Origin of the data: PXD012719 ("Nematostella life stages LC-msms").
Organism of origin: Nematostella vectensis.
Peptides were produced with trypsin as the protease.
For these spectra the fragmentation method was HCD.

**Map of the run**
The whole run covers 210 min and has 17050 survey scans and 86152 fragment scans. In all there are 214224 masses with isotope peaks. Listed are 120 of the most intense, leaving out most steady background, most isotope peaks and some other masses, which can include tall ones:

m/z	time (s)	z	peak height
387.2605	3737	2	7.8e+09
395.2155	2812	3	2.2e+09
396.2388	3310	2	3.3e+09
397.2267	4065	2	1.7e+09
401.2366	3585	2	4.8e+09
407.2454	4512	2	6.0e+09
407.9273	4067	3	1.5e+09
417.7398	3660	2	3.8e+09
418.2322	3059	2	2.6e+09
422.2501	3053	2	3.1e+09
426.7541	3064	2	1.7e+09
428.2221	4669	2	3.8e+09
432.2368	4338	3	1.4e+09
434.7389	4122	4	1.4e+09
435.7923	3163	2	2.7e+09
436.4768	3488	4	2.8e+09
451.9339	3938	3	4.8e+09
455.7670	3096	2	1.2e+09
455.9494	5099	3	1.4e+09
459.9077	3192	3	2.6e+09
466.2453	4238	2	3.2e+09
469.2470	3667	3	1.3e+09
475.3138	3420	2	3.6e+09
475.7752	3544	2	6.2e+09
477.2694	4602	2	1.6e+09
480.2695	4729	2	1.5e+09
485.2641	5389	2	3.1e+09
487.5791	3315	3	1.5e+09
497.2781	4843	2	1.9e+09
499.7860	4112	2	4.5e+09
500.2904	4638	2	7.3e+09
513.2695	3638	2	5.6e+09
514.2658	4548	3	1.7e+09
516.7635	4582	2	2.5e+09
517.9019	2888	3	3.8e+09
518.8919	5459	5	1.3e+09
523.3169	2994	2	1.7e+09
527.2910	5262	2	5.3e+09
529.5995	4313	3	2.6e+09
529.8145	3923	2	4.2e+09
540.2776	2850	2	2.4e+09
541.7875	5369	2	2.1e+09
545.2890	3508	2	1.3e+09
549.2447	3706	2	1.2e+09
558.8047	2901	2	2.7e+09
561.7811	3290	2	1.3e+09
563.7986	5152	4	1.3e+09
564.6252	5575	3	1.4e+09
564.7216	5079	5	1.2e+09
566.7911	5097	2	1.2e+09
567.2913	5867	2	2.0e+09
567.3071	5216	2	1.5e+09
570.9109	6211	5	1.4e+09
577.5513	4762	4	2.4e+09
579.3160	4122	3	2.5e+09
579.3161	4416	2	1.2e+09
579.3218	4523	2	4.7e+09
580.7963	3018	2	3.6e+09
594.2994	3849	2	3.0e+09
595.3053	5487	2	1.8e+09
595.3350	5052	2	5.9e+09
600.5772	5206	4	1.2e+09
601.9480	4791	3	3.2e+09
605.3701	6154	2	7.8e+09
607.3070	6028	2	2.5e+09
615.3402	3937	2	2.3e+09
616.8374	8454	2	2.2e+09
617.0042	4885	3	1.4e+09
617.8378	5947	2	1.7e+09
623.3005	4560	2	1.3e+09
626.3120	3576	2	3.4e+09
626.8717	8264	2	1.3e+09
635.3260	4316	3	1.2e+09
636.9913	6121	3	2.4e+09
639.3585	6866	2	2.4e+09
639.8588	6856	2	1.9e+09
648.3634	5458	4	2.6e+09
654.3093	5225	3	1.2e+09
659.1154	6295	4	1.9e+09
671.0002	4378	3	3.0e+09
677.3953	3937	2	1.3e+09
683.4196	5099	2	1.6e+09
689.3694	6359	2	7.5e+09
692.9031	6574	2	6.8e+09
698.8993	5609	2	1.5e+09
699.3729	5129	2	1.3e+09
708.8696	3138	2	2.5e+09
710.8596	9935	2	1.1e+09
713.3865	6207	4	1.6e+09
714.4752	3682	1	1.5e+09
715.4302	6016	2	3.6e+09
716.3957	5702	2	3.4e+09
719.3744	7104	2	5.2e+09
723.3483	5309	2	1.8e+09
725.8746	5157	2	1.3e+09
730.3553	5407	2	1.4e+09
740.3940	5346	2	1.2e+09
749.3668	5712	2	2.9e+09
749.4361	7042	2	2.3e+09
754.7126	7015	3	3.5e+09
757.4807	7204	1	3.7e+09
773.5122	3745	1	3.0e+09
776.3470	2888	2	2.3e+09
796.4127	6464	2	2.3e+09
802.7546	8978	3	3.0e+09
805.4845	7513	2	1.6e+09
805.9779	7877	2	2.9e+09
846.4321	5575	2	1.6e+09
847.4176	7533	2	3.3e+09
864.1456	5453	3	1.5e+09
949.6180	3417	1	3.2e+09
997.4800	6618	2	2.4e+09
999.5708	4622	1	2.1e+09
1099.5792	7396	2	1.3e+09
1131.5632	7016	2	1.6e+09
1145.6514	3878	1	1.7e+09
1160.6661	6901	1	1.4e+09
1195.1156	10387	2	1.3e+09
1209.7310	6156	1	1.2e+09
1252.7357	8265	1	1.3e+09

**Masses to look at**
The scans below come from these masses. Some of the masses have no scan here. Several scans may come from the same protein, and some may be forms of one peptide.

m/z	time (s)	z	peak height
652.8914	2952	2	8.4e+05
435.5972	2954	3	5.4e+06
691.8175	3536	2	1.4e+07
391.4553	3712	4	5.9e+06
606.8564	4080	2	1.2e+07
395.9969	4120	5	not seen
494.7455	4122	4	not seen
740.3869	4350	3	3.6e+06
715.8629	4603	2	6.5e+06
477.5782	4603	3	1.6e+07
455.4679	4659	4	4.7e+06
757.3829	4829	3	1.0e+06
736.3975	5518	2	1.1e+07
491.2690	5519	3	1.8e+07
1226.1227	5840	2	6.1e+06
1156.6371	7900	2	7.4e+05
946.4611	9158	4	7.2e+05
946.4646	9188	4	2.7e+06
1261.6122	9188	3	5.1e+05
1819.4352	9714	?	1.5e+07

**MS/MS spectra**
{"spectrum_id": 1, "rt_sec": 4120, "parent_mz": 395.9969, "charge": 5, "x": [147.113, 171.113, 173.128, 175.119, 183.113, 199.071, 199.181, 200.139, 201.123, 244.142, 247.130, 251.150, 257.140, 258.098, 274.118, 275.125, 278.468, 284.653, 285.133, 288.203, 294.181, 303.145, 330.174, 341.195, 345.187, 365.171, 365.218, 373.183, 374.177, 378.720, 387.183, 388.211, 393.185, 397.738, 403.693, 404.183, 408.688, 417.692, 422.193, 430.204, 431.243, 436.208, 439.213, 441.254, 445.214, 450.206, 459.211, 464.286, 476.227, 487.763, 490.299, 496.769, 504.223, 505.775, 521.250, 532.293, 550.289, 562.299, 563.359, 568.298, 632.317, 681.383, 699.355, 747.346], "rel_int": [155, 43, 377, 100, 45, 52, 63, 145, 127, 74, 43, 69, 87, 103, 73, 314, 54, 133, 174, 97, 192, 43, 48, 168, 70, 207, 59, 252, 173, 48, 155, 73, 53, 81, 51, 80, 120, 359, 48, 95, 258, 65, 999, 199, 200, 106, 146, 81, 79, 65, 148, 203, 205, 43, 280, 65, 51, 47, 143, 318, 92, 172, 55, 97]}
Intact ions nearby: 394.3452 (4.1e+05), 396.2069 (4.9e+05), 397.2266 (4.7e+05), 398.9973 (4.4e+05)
First choice: RSEMKDSMESLIHHFK as its M+1 isotope
Estimated probability: 0.99
From: Complex I-49kD (NEMVEDRAFT_v1g110807, A7SAD2)
Explained peaks: 147.113 [y_1]; 173.128 [int SL-CO]; 183.113 [int SL-H2O]; 201.123 [int SL]; 244.142 [b_2]; 247.130 [int HH-CO]; 251.150 [int IH]; 257.140 [int HF-CO]; 275.125 [int HH]; 284.653 [y_4++]; 285.133 [int HF]; 294.181 [y_2]; 341.195 [y_5++]; 345.187 [a_3]; 365.171 [b_6-H2O++]; 373.183 [b_3]; 374.177 [b_6++]; 388.211 [int IHH]; 397.738 [y_6++]; 408.688 [b_7-H2O++]; 417.692 [b_7++]; 422.193 [int HHF]; 431.243 [y_3]; 441.254 [y_7++]; 476.227 [a_4]; 496.769 [y_8-H2O++]; 504.223 [b_4]; 505.775 [y_8++]; 550.289 [y_4-H2O]; 568.298 [y_4]; 632.317 [b_5]; 681.383 [y_5]; 747.346 [b_6]

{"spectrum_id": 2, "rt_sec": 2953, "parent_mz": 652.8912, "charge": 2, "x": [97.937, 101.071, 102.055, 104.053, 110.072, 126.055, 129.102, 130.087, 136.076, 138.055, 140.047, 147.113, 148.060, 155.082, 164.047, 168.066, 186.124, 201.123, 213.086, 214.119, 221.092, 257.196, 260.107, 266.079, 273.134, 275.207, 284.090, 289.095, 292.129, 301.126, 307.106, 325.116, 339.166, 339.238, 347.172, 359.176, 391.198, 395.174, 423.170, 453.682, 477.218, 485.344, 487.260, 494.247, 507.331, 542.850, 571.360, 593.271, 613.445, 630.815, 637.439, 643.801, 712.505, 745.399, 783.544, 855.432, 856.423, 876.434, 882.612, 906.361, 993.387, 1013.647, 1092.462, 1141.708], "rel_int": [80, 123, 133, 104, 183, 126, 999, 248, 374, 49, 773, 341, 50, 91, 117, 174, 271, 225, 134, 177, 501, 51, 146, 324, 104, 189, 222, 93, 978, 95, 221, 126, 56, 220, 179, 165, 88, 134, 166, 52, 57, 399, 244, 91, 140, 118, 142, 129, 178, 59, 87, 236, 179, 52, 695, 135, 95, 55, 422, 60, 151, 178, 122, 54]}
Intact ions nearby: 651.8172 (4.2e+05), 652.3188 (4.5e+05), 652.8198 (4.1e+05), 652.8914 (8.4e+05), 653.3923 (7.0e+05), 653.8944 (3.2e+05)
First choice: YGAMVAVKPIKK
Estimated probability: 0.99
From: Elongation factor Ts, mitochondrial (v1g215604, A7SPW6)
Explained peaks: 104.053 [immonium M]; 129.102 [y_1-H2O]; 130.087 [y_1-NH3]; 136.076 [immonium Y]; 147.113 [y_1]; 221.092 [b_2]; 257.196 [y_2-H2O]; 260.107 [int GAM]; 275.207 [y_2]; 292.129 [b_3]; 339.238 [int KPI]; 359.176 [int GAMV]; 395.174 [a_4]; 423.170 [b_4]; 485.344 [y_4]; 507.331 [y_9++]; 542.850 [y_10++]; 571.360 [y_11++]; 593.271 [b_6]; 613.445 [y_5]; 712.505 [y_6]; 783.544 [y_7]; 882.612 [y_8]; 1013.647 [y_9]; 1141.708 [y_11]

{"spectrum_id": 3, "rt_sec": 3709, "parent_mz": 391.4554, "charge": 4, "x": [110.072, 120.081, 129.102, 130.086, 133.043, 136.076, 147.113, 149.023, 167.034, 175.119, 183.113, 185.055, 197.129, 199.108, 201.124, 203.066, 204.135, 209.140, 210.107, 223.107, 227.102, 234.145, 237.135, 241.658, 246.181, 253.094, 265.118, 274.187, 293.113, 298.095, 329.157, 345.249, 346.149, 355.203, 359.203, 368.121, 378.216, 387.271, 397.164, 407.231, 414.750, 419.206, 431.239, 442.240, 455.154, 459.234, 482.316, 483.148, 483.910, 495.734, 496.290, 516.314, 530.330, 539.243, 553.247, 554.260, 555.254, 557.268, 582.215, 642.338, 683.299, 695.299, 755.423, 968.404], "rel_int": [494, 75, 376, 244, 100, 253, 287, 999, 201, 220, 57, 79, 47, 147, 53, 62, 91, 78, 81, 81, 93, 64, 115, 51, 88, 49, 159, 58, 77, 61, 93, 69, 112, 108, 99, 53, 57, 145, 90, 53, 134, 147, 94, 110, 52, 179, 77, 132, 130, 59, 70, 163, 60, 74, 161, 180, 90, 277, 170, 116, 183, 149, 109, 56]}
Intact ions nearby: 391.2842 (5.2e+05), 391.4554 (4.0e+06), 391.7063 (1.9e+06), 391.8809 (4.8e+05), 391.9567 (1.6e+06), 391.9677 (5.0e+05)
First choice: LDDDHVILC(cam)HVVK
Estimated probability: 0.99
From: UspA domain-containing protein (NEMVEDRAFT_v1g237410, A7SPH1)
Explained peaks: 110.072 [immonium H]; 129.102 [y_1-H2O]; 130.086 [y_1-NH3]; 133.043 [immonium C(cam)]; 147.113 [y_1]; 201.124 [a_2]; 241.658 [y_4++]; 246.181 [y_2]; 345.249 [y_3]; 368.121 [int DDH]; 378.216 [y_6++]; 397.164 [int C(cam)HV]; 483.148 [int DDDH]; 483.910 [y_12+++]; 642.338 [y_5]; 695.299 [b_6]; 755.423 [y_6]
Looks chimeric with: RGDLDVELVR (3+), giving 175.119 [y_1]; 274.187 [y_2]; 329.157 [b_3]; 387.271 [y_3]; 442.240 [b_4]; 516.314 [y_4]; 557.268 [b_5]

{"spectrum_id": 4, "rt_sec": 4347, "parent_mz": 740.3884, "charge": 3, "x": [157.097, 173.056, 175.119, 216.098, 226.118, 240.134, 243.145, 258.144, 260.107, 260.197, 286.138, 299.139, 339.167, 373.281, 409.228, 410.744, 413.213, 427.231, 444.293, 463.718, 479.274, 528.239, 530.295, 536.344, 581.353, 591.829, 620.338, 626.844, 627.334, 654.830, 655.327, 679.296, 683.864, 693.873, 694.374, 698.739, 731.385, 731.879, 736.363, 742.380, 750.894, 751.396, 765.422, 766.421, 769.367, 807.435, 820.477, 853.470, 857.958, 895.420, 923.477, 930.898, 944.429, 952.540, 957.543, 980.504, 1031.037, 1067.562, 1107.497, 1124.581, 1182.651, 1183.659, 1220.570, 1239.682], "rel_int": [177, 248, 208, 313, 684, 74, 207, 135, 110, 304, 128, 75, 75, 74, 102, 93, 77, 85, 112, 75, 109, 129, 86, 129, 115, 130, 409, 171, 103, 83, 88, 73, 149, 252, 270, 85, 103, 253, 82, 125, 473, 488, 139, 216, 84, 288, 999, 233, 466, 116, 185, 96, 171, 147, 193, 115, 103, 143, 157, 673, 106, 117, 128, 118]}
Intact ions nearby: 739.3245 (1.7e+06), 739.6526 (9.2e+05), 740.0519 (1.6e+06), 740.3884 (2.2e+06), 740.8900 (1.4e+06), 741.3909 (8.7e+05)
First choice: GVTNMTINFGPQHPAAHGVLR as its M+2 isotope
Estimated probability: 0.99
From: Complex I-49kD (NEMVEDRAFT_v1g110807, A7SAD2)
Explained peaks: 157.097 [b_2]; 175.119 [y_1]; 216.098 [int TN]; 226.118 [int PQ]; 240.134 [b_3-H2O]; 258.144 [b_3]; 410.744 [y_8++]; 444.293 [y_4]; 479.274 [y_9++]; 581.353 [y_5]; 591.829 [y_11++]; 620.338 [y_12++]; 693.873 [y_13++]; 694.374 [y_13++ 13C]; 742.380 [y_14-NH3++]; 750.894 [y_14++]; 751.396 [y_14++ 13C]; 807.435 [y_15++]; 820.477 [y_8]; 857.958 [y_16++]; 923.477 [y_17++]; 957.543 [y_9]; 980.504 [y_18++]; 1031.037 [y_19++]; 1182.651 [y_11]; 1183.659 [y_11 13C]; 1239.682 [y_12]

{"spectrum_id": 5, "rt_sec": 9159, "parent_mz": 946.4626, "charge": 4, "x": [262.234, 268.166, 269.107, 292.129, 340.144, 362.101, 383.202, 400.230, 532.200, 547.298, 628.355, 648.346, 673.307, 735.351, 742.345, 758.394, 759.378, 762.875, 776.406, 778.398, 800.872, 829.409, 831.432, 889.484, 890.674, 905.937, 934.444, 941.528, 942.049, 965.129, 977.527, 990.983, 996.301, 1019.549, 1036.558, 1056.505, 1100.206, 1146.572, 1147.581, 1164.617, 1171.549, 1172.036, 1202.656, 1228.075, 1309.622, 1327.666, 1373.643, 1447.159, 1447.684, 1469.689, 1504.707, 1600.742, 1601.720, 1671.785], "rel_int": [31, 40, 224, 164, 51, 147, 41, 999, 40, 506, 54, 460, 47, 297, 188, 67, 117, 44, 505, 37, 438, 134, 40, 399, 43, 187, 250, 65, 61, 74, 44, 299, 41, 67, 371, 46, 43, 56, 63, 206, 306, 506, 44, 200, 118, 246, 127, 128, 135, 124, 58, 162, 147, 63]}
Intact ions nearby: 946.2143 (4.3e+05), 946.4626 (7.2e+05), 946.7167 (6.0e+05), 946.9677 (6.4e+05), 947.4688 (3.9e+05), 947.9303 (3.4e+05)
First choice: MHAAYVRPGGVSQDMPLGLMDDIYQFIQTFPQR as its M+1 isotope
Estimated probability: 0.99
From: Complex I-49kD (NEMVEDRAFT_v1g110807, A7SAD2)
Explained peaks: 268.166 [int PLG]; 269.107 [b_2]; 292.129 [int YQ]; 340.144 [b_3]; 362.101 [int MDD]; 383.202 [y_3-NH3]; 400.230 [y_3]; 547.298 [y_4]; 648.346 [y_5]; 673.307 [b_6]; 735.351 [b_14++]; 758.394 [y_6-H2O]; 759.378 [y_6-NH3]; 776.406 [y_6]; 778.398 [y_12++]; 800.872 [b_15++]; 829.409 [b_7]; 889.484 [y_7]; 905.937 [b_17++]; 934.444 [b_18++]; 965.129 [b_26+++]; 990.983 [b_19++]; 1019.549 [y_8-NH3]; 1036.558 [y_8]; 1056.505 [b_20++]; 1147.581 [y_9-NH3]; 1164.617 [y_9]; 1171.549 [b_22++]; 1228.075 [b_23++]; 1309.622 [b_24++]; 1327.666 [y_10]; 1373.643 [b_25++]; 1447.159 [b_26++]; 1469.689 [b_14]; 1600.742 [b_15]

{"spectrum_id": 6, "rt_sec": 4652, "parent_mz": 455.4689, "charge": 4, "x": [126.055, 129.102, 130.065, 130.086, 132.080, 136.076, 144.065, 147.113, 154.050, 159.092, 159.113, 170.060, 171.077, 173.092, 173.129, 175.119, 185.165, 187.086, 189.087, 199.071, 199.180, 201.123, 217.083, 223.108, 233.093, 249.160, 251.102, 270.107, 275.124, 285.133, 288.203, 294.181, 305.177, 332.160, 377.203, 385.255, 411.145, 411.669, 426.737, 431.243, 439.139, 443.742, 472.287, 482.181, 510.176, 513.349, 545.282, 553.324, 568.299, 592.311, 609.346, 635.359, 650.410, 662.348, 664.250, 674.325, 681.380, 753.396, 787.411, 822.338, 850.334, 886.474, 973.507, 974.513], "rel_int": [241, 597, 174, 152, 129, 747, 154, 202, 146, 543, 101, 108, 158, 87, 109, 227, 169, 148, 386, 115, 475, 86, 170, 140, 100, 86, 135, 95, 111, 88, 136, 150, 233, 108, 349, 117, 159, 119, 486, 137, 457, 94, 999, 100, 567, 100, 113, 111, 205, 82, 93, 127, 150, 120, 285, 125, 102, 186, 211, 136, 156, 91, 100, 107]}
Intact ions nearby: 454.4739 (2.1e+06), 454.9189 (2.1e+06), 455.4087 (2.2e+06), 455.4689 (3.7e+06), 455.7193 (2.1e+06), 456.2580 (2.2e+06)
First choice: SEMKDSMESLIHHFK
Estimated probability: 0.90
From: Complex I-49kD (NEMVEDRAFT_v1g110807, A7SAD2)
Explained peaks: 129.102 [y_1-H2O]; 130.086 [y_1-NH3]; 147.113 [y_1]; 189.087 [a_2]; 199.071 [b_2-H2O]; 217.083 [b_2]; 294.181 [y_2]; 431.243 [y_3]; 568.299 [y_4]; 681.380 [y_5]
Looks chimeric with: IIYSVLEHNFK (3+), giving 545.282 [y_4]; 674.325 [y_5]; 787.411 [y_6]; 886.474 [y_7]; 973.507 [y_8]

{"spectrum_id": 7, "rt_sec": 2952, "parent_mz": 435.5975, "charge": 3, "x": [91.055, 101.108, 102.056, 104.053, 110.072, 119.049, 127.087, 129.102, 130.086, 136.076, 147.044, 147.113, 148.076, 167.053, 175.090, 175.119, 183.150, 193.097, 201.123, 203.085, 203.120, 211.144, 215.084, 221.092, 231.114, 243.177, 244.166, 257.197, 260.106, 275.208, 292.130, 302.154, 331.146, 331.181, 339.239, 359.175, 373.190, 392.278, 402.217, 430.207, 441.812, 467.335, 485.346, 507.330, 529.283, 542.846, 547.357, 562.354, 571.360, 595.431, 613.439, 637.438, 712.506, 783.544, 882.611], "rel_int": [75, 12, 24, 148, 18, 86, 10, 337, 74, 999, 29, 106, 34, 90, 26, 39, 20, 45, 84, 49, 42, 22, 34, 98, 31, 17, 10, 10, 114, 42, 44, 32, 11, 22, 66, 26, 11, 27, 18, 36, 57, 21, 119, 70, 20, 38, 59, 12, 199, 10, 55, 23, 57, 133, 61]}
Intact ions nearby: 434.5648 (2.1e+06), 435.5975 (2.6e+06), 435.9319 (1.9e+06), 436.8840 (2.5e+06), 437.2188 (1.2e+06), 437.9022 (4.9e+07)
The same neutral mass as scan 2, in a different charge state and at about the same time. Recurring here: scan 2's y_4, y_5, y_6, y_7, y_8, y_9++, y_10++ and y_11++.
First choice: YGAMVAVKPIKK
Estimated probability: 0.99
From: Elongation factor Ts, mitochondrial (v1g215604, A7SPW6)
Explained peaks: 101.108 [immonium K]; 104.053 [immonium M]; 129.102 [y_1-H2O]; 130.086 [y_1-NH3]; 136.076 [immonium Y]; 147.113 [y_1]; 183.150 [int PI-CO]; 193.097 [a_2]; 203.085 [b_2-H2O]; 203.120 [int MV-CO]; 211.144 [int PI]; 221.092 [b_2]; 231.114 [int MV]; 243.177 [y_4++]; 257.197 [y_2-H2O]; 260.106 [int GAM]; 275.208 [y_2]; 292.130 [b_3]; 302.154 [int AMV]; 339.239 [int KPI]; 359.175 [int GAMV]; 373.190 [int AMVA]; 392.278 [y_7++]; 441.812 [y_8++]; 467.335 [y_4-H2O]; 485.346 [y_4]; 507.330 [y_9++]; 542.846 [y_10++]; 571.360 [y_11++]; 613.439 [y_5]; 712.506 [y_6]; 783.544 [y_7]; 882.611 [y_8]

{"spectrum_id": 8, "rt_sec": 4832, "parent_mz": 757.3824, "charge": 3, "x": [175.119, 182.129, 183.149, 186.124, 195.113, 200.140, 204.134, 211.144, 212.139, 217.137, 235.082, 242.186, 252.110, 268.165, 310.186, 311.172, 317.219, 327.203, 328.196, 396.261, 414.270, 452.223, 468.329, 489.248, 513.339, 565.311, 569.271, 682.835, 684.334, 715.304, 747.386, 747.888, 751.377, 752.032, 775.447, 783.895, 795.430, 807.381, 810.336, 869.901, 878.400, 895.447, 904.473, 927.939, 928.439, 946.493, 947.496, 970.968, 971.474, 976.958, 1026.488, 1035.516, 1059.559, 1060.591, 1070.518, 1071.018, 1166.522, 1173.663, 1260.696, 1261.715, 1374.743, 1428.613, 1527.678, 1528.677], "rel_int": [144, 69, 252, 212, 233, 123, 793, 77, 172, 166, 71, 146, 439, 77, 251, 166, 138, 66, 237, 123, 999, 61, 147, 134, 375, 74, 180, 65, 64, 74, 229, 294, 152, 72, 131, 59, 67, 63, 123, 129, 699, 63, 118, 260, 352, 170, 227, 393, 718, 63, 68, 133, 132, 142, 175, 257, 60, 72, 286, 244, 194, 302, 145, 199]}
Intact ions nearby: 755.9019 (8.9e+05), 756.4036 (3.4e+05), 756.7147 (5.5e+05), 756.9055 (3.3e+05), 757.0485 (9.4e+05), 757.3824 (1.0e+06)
First choice: KAQPYDRYDQVEFDVPIGK as its M+2 isotope
Estimated probability: 0.99
From: Complex I-49kD (NEMVEDRAFT_v1g110807, A7SAD2)
Explained peaks: 182.129 [b_2-H2O]; 183.149 [int PI-CO]; 186.124 [y_2-H2O]; 200.140 [b_2]; 204.134 [y_2]; 211.144 [int PI]; 268.165 [int PIG]; 310.186 [b_3-H2O]; 311.172 [b_3-NH3]; 317.219 [y_3]; 328.196 [b_3]; 396.261 [y_4-H2O]; 414.270 [y_4]; 513.339 [y_5]; 569.271 [b_9++]; 682.835 [b_11++]; 775.447 [y_7]; 810.336 [int PYDRYD]; 869.901 [b_14-NH3++]; 878.400 [b_14++]; 904.473 [y_8]; 927.939 [b_15++]; 928.439 [b_15++ 13C]; 970.968 [y_16++]; 971.474 [y_16++ 13C]; 1026.488 [y_17-NH3++]; 1070.518 [y_18++]; 1071.018 [y_18++ 13C]

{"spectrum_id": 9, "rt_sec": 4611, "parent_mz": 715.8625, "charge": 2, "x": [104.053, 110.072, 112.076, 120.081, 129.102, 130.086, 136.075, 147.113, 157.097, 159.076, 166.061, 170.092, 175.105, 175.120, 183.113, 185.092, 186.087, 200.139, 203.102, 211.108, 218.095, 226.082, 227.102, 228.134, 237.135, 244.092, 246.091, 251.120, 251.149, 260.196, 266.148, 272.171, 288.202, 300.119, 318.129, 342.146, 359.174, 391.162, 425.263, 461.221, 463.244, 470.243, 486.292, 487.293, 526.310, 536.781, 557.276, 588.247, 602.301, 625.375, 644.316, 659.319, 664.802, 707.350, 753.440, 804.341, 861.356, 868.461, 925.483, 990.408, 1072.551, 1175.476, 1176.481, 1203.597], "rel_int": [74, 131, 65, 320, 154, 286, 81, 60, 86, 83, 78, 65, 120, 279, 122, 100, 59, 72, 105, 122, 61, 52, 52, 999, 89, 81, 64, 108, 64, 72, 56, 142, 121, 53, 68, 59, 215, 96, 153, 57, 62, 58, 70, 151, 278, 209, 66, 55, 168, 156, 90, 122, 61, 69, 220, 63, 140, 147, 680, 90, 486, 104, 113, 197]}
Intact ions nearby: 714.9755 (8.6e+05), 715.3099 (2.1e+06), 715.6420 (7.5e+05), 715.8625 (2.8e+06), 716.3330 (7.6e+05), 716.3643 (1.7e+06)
First choice: LNMFGDQVTHLR
Estimated probability: 0.99
From: Elongation factor Ts, mitochondrial (v1g215604, A7SPW6)
Explained peaks: 104.053 [immonium M]; 110.072 [immonium H]; 120.081 [immonium F]; 175.120 [y_1]; 200.139 [a_2]; 211.108 [b_2-NH3]; 218.095 [int NM-CO]; 228.134 [b_2]; 244.092 [int DQ]; 246.091 [int NM]; 251.149 [int HL]; 288.202 [y_2]; 342.146 [b_3-NH3]; 359.174 [b_3]; 425.263 [y_3]; 463.244 [y_8++]; 526.310 [y_4]; 536.781 [y_9++]; 602.301 [y_10++]; 625.375 [y_5]; 659.319 [y_11++]; 707.350 [p-NH3++]; 753.440 [y_6]; 868.461 [y_7]; 925.483 [y_8]; 1072.551 [y_9]; 1203.597 [y_10]
Looks chimeric with: TTDFNEFLGQEGC(cam)SSGTHR (3+), giving 203.102 [b_2]; 318.129 [b_3]; 470.243 [y_4]; 557.276 [y_5]; 804.341 [y_7]; 861.356 [y_8]; 990.408 [y_9]; 1175.476 [y_11]

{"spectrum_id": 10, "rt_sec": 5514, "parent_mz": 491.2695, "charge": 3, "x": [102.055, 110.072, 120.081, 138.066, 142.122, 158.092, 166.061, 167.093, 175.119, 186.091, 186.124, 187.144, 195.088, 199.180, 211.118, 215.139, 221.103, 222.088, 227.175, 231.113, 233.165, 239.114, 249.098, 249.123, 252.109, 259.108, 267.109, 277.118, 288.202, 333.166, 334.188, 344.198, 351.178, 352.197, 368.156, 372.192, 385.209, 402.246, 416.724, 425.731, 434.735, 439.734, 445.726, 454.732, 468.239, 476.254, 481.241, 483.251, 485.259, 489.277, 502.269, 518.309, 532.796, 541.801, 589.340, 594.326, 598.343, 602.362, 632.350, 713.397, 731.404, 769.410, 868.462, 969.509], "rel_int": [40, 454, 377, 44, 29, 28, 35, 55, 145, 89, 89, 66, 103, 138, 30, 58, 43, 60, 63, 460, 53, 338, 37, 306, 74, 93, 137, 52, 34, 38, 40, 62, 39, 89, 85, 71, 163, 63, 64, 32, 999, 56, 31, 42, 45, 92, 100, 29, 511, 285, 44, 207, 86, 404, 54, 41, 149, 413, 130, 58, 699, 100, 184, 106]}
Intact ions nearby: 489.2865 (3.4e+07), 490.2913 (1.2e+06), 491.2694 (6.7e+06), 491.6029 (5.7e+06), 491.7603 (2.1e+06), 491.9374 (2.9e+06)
First choice: EFILTHELSNLR
Estimated probability: 0.99
From: Elongation factor Ts, mitochondrial (v1g215604, A7SPW6)
Explained peaks: 102.055 [a_1]; 110.072 [immonium H]; 120.081 [immonium F]; 158.092 [y_1-NH3]; 175.119 [y_1]; 187.144 [int LT-CO]; 199.180 [int IL-CO]; 211.118 [int TH-CO]; 215.139 [int LT]; 221.103 [int TH-H2O]; 227.175 [int IL]; 239.114 [int TH]; 249.098 [int HE-H2O]; 249.123 [a_2]; 259.108 [b_2-H2O]; 267.109 [int HE]; 277.118 [b_2]; 288.202 [y_2]; 334.188 [int LTH-H2O]; 352.197 [int LTH]; 368.156 [int THE]; 372.192 [b_3-H2O]; 402.246 [y_3]; 425.731 [y_7-H2O++]; 434.735 [y_7++]; 476.254 [y_8-H2O++]; 481.241 [int LTHE]; 485.259 [y_8++]; 489.277 [y_4]; 532.796 [y_9-H2O++]; 541.801 [y_9++]; 589.340 [y_10-H2O++]; 598.343 [y_10++]; 602.362 [y_5]; 713.397 [y_6-H2O]; 731.404 [y_6]; 868.462 [y_7]; 969.509 [y_8]

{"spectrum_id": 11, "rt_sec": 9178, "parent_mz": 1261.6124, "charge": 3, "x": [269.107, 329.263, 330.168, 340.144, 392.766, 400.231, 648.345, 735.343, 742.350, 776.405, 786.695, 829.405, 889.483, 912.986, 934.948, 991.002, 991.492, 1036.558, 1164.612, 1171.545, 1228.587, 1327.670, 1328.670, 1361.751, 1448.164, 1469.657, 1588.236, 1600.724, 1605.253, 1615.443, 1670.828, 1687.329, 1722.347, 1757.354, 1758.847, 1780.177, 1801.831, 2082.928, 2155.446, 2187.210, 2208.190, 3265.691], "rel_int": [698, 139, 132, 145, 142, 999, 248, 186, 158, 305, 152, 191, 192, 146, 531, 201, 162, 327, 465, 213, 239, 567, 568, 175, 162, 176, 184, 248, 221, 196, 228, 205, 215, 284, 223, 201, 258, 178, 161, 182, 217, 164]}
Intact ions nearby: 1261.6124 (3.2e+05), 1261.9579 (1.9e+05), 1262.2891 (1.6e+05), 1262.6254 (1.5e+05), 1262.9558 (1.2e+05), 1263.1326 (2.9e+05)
First choice: MHAAYVRPGGVSQDMPLGLMDDIYQFIQTFPQR as its M+1 isotope
Estimated probability: 0.90
From: Complex I-49kD (NEMVEDRAFT_v1g110807, A7SAD2)
Explained peaks: 269.107 [b_2]; 340.144 [b_3]; 400.231 [y_3]; 648.345 [y_5]; 735.343 [b_14++]; 776.405 [y_6]; 829.405 [b_7]; 889.483 [y_7]; 991.002 [b_19++]; 1036.558 [y_8]; 1164.612 [y_9]; 1171.545 [b_22++]; 1327.670 [y_10]; 1328.670 [y_10 13C]; 1600.724 [b_15]; 1670.828 [y_13]; 1757.354 [y_31++]; 1801.831 [y_14]

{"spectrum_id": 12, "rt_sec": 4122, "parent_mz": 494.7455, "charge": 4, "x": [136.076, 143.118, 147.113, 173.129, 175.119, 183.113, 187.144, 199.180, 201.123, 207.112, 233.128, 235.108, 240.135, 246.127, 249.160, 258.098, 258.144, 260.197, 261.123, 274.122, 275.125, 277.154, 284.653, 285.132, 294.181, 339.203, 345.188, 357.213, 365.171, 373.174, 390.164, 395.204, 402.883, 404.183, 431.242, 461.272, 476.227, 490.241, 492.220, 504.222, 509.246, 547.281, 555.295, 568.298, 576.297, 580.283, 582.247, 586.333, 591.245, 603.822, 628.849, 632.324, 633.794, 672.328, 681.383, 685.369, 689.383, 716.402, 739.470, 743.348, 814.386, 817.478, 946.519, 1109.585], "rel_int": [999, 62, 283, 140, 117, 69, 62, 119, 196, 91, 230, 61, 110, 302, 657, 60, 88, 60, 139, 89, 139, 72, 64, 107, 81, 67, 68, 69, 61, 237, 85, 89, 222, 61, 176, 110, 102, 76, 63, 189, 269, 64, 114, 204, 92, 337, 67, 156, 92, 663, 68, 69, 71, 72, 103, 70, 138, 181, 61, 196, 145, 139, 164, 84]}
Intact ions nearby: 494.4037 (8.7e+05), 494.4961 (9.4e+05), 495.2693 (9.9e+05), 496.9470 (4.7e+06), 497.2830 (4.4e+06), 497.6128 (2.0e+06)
First choice: RSEMKDSMESLIHHFK as its M+1 isotope
Estimated probability: 0.99
From: Complex I-49kD (NEMVEDRAFT_v1g110807, A7SAD2)
Explained peaks: 147.113 [y_1]; 277.154 [y_2-NH3]; 284.653 [y_4++]; 294.181 [y_2]; 345.188 [a_3]; 365.171 [b_6-H2O++]; 431.242 [y_3]; 476.227 [a_4]; 490.241 [p-NH3++++]; 504.222 [b_4]; 568.298 [y_4]; 582.247 [b_10-H2O++]; 591.245 [b_10++]; 632.324 [b_5]; 672.328 [y_11++]; 681.383 [y_5]

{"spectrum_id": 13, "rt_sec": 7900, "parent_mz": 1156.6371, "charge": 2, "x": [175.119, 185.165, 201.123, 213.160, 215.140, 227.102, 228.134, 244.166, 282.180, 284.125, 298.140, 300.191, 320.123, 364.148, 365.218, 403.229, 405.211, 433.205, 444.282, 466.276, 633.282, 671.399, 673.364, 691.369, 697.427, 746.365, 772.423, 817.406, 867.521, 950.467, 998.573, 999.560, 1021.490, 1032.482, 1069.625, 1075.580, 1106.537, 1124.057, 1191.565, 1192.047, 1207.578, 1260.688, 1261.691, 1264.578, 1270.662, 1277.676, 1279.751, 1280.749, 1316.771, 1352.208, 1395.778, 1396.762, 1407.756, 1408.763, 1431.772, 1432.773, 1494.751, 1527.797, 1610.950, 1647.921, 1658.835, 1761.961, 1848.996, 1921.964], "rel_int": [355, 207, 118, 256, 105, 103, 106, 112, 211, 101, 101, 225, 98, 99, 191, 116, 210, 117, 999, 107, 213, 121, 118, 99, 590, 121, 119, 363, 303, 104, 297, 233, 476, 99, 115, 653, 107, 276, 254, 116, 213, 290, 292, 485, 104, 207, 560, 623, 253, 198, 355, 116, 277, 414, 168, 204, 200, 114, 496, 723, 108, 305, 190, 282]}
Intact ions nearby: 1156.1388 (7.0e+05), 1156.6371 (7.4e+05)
First choice: LTLSFELVFGKPGESIVQFAK as its M+2 isotope
Estimated probability: 0.60
From: UspA domain-containing protein (NEMVEDRAFT_v1g237410, A7SPH1), if the peptide is right
Explained peaks: 201.123 [y_2-NH3]; 215.140 [b_2]; 365.218 [y_3]; 673.364 [b_6-H2O]; 691.369 [b_6]; 1075.580 [y_10]; 1260.688 [y_12]; 1261.691 [y_12 13C]; 1407.756 [y_13]; 1408.763 [y_13 13C]

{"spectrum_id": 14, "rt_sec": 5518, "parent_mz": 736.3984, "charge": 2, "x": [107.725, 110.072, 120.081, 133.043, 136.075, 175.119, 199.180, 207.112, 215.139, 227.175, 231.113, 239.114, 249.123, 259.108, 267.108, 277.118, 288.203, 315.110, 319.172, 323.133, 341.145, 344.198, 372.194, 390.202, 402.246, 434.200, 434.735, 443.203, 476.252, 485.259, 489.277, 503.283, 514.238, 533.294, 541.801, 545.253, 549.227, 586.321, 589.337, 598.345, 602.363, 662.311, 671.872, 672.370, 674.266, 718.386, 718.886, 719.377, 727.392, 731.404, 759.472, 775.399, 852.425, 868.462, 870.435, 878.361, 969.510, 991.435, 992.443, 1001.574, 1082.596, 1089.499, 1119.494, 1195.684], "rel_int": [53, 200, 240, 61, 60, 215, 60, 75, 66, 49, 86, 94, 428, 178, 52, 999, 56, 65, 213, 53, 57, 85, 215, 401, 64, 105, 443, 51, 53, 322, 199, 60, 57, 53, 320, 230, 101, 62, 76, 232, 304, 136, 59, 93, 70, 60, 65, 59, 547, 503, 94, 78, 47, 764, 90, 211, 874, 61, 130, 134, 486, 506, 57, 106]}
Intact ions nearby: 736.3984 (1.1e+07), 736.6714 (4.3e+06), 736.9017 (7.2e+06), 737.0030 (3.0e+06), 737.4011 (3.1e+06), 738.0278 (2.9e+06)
Same neutral mass as scan 10, in a different charge state and at about the same time. Recurring here: scan 10's y_5, y_6, y_7, y_7++, y_8, y_8++, y_9++ and y_10++.
First choice: EFILTHELSNLR
Estimated probability: 0.99
From: Elongation factor Ts, mitochondrial (v1g215604, A7SPW6)
Explained peaks: 110.072 [immonium H]; 120.081 [immonium F]; 175.119 [y_1]; 199.180 [int IL-CO]; 215.139 [int LT]; 227.175 [int IL]; 239.114 [int TH]; 249.123 [a_2]; 259.108 [b_2-H2O]; 267.108 [int HE]; 277.118 [b_2]; 288.203 [y_2]; 372.194 [b_3-H2O]; 390.202 [b_3]; 402.246 [y_3]; 434.735 [y_7++]; 476.252 [y_8-H2O++]; 485.259 [y_8++]; 489.277 [y_4]; 503.283 [b_4]; 541.801 [y_9++]; 586.321 [b_5-H2O]; 589.337 [y_10-H2O++]; 598.345 [y_10++]; 602.363 [y_5]; 671.872 [y_11++]; 672.370 [y_11++ 13C]; 727.392 [p-H2O++]; 731.404 [y_6]; 852.425 [b_7-H2O]; 868.462 [y_7]; 870.435 [b_7]; 969.510 [y_8]; 1082.596 [y_9]; 1195.684 [y_10]

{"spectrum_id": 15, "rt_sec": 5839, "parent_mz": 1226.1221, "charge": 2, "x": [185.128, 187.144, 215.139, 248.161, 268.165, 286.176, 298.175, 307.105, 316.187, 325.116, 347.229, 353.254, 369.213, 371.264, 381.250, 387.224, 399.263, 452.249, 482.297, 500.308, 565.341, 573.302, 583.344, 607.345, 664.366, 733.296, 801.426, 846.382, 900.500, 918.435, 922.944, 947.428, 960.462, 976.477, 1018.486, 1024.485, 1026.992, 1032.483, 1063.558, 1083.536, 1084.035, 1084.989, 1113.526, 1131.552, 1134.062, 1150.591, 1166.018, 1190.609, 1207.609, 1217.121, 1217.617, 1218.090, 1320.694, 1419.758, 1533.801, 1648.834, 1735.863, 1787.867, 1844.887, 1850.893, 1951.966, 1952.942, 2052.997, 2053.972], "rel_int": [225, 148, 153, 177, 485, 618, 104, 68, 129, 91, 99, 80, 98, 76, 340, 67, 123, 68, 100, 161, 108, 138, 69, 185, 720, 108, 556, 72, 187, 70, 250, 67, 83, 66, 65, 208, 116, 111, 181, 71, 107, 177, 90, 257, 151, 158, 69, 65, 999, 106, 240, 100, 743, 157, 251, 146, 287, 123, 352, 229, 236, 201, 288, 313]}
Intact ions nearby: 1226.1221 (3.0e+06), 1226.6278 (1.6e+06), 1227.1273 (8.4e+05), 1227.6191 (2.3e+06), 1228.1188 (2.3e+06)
First choice: AITITTDSDNVIGSYVHGPYVTK
Estimated probability: 0.99
From: Elongation factor Ts, mitochondrial (v1g215604, A7SPW6)
Explained peaks: 185.128 [b_2]; 187.144 [int IT-CO]; 215.139 [int IT]; 248.161 [y_2]; 268.165 [b_3-H2O]; 286.176 [b_3]; 298.175 [int TIT-H2O]; 316.187 [int TIT]; 347.229 [y_3]; 371.264 [a_4]; 381.250 [b_4-H2O]; 399.263 [b_4]; 482.297 [b_5-H2O]; 500.308 [b_5]; 583.344 [b_6-H2O]; 607.345 [y_5]; 664.366 [y_6]; 801.426 [y_7]; 900.500 [y_8]; 918.435 [b_9]; 976.477 [y_18++]; 1018.486 [y_19-NH3++]; 1026.992 [y_19++]; 1032.483 [b_10]; 1063.558 [y_9]; 1083.536 [y_20++]; 1084.035 [y_20++ 13C]; 1131.552 [b_11]; 1134.062 [y_21++]; 1150.591 [y_10]; 1190.609 [y_22++]; 1207.609 [y_11]; 1217.121 [p-H2O++]; 1217.617 [p-NH3++]; 1320.694 [y_12]; 1419.758 [y_13]; 1533.801 [y_14]; 1648.834 [y_15]; 1735.863 [y_16]; 1787.867 [b_17]; 1844.887 [b_18]; 1850.893 [y_17]; 2052.997 [y_19]

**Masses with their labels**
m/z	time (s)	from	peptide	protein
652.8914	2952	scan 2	YGAMVAVKPIKK	v1g215604
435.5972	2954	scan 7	YGAMVAVKPIKK	v1g215604
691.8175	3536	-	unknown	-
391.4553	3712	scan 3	LDDDHVILC(cam)HVVK	UspA domain-containing protein (A7SPH1)
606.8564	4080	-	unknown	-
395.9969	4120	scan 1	RSEMKDSMESLIHHFK as its M+1 isotope	Complex I-49kD (A7SAD2)
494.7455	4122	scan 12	RSEMKDSMESLIHHFK as its M+1 isotope	Complex I-49kD (A7SAD2)
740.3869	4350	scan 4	GVTNMTINFGPQHPAAHGVLR as its M+2 isotope	Complex I-49kD (A7SAD2)
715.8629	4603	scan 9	LNMFGDQVTHLR	v1g215604
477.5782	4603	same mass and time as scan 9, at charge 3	LNMFGDQVTHLR	v1g215604
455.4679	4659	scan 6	SEMKDSMESLIHHFK	Complex I-49kD (A7SAD2)
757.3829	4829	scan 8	KAQPYDRYDQVEFDVPIGK as its M+2 isotope	Complex I-49kD (A7SAD2)
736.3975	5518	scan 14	EFILTHELSNLR	v1g215604
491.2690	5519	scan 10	EFILTHELSNLR	v1g215604
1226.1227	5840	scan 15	AITITTDSDNVIGSYVHGPYVTK	v1g215604
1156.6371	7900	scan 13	LTLSFELVFGKPGESIVQFAK as its M+2 isotope (uncertain)	UspA domain-containing protein (A7SPH1), if the peptide is right
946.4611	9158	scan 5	MHAAYVRPGGVSQDMPLGLMDDIYQFIQTFPQR as its M+1 isotope	Complex I-49kD (A7SAD2)
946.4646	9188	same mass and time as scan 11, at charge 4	MHAAYVRPGGVSQDMPLGLMDDIYQFIQTFPQR as its M+1 isotope	Complex I-49kD (A7SAD2)
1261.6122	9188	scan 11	MHAAYVRPGGVSQDMPLGLMDDIYQFIQTFPQR as its M+1 isotope	Complex I-49kD (A7SAD2)
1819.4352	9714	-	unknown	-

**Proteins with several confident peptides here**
- Scans 1, 4, 5, 6, 8, 11 and 12: 5 peptides of Complex I-49kD (NEMVEDRAFT_v1g110807, A7SAD2). These scans cover residues 25-45, 171-203, 253-271 and 317-332 of its 412 residues.
- Scans 2, 7, 9, 10, 14 and 15: 4 peptides of Elongation factor Ts, mitochondrial (v1g215604, A7SPW6). These scans cover residues 118-141, 172-194 and 203-214 of its 291 residues.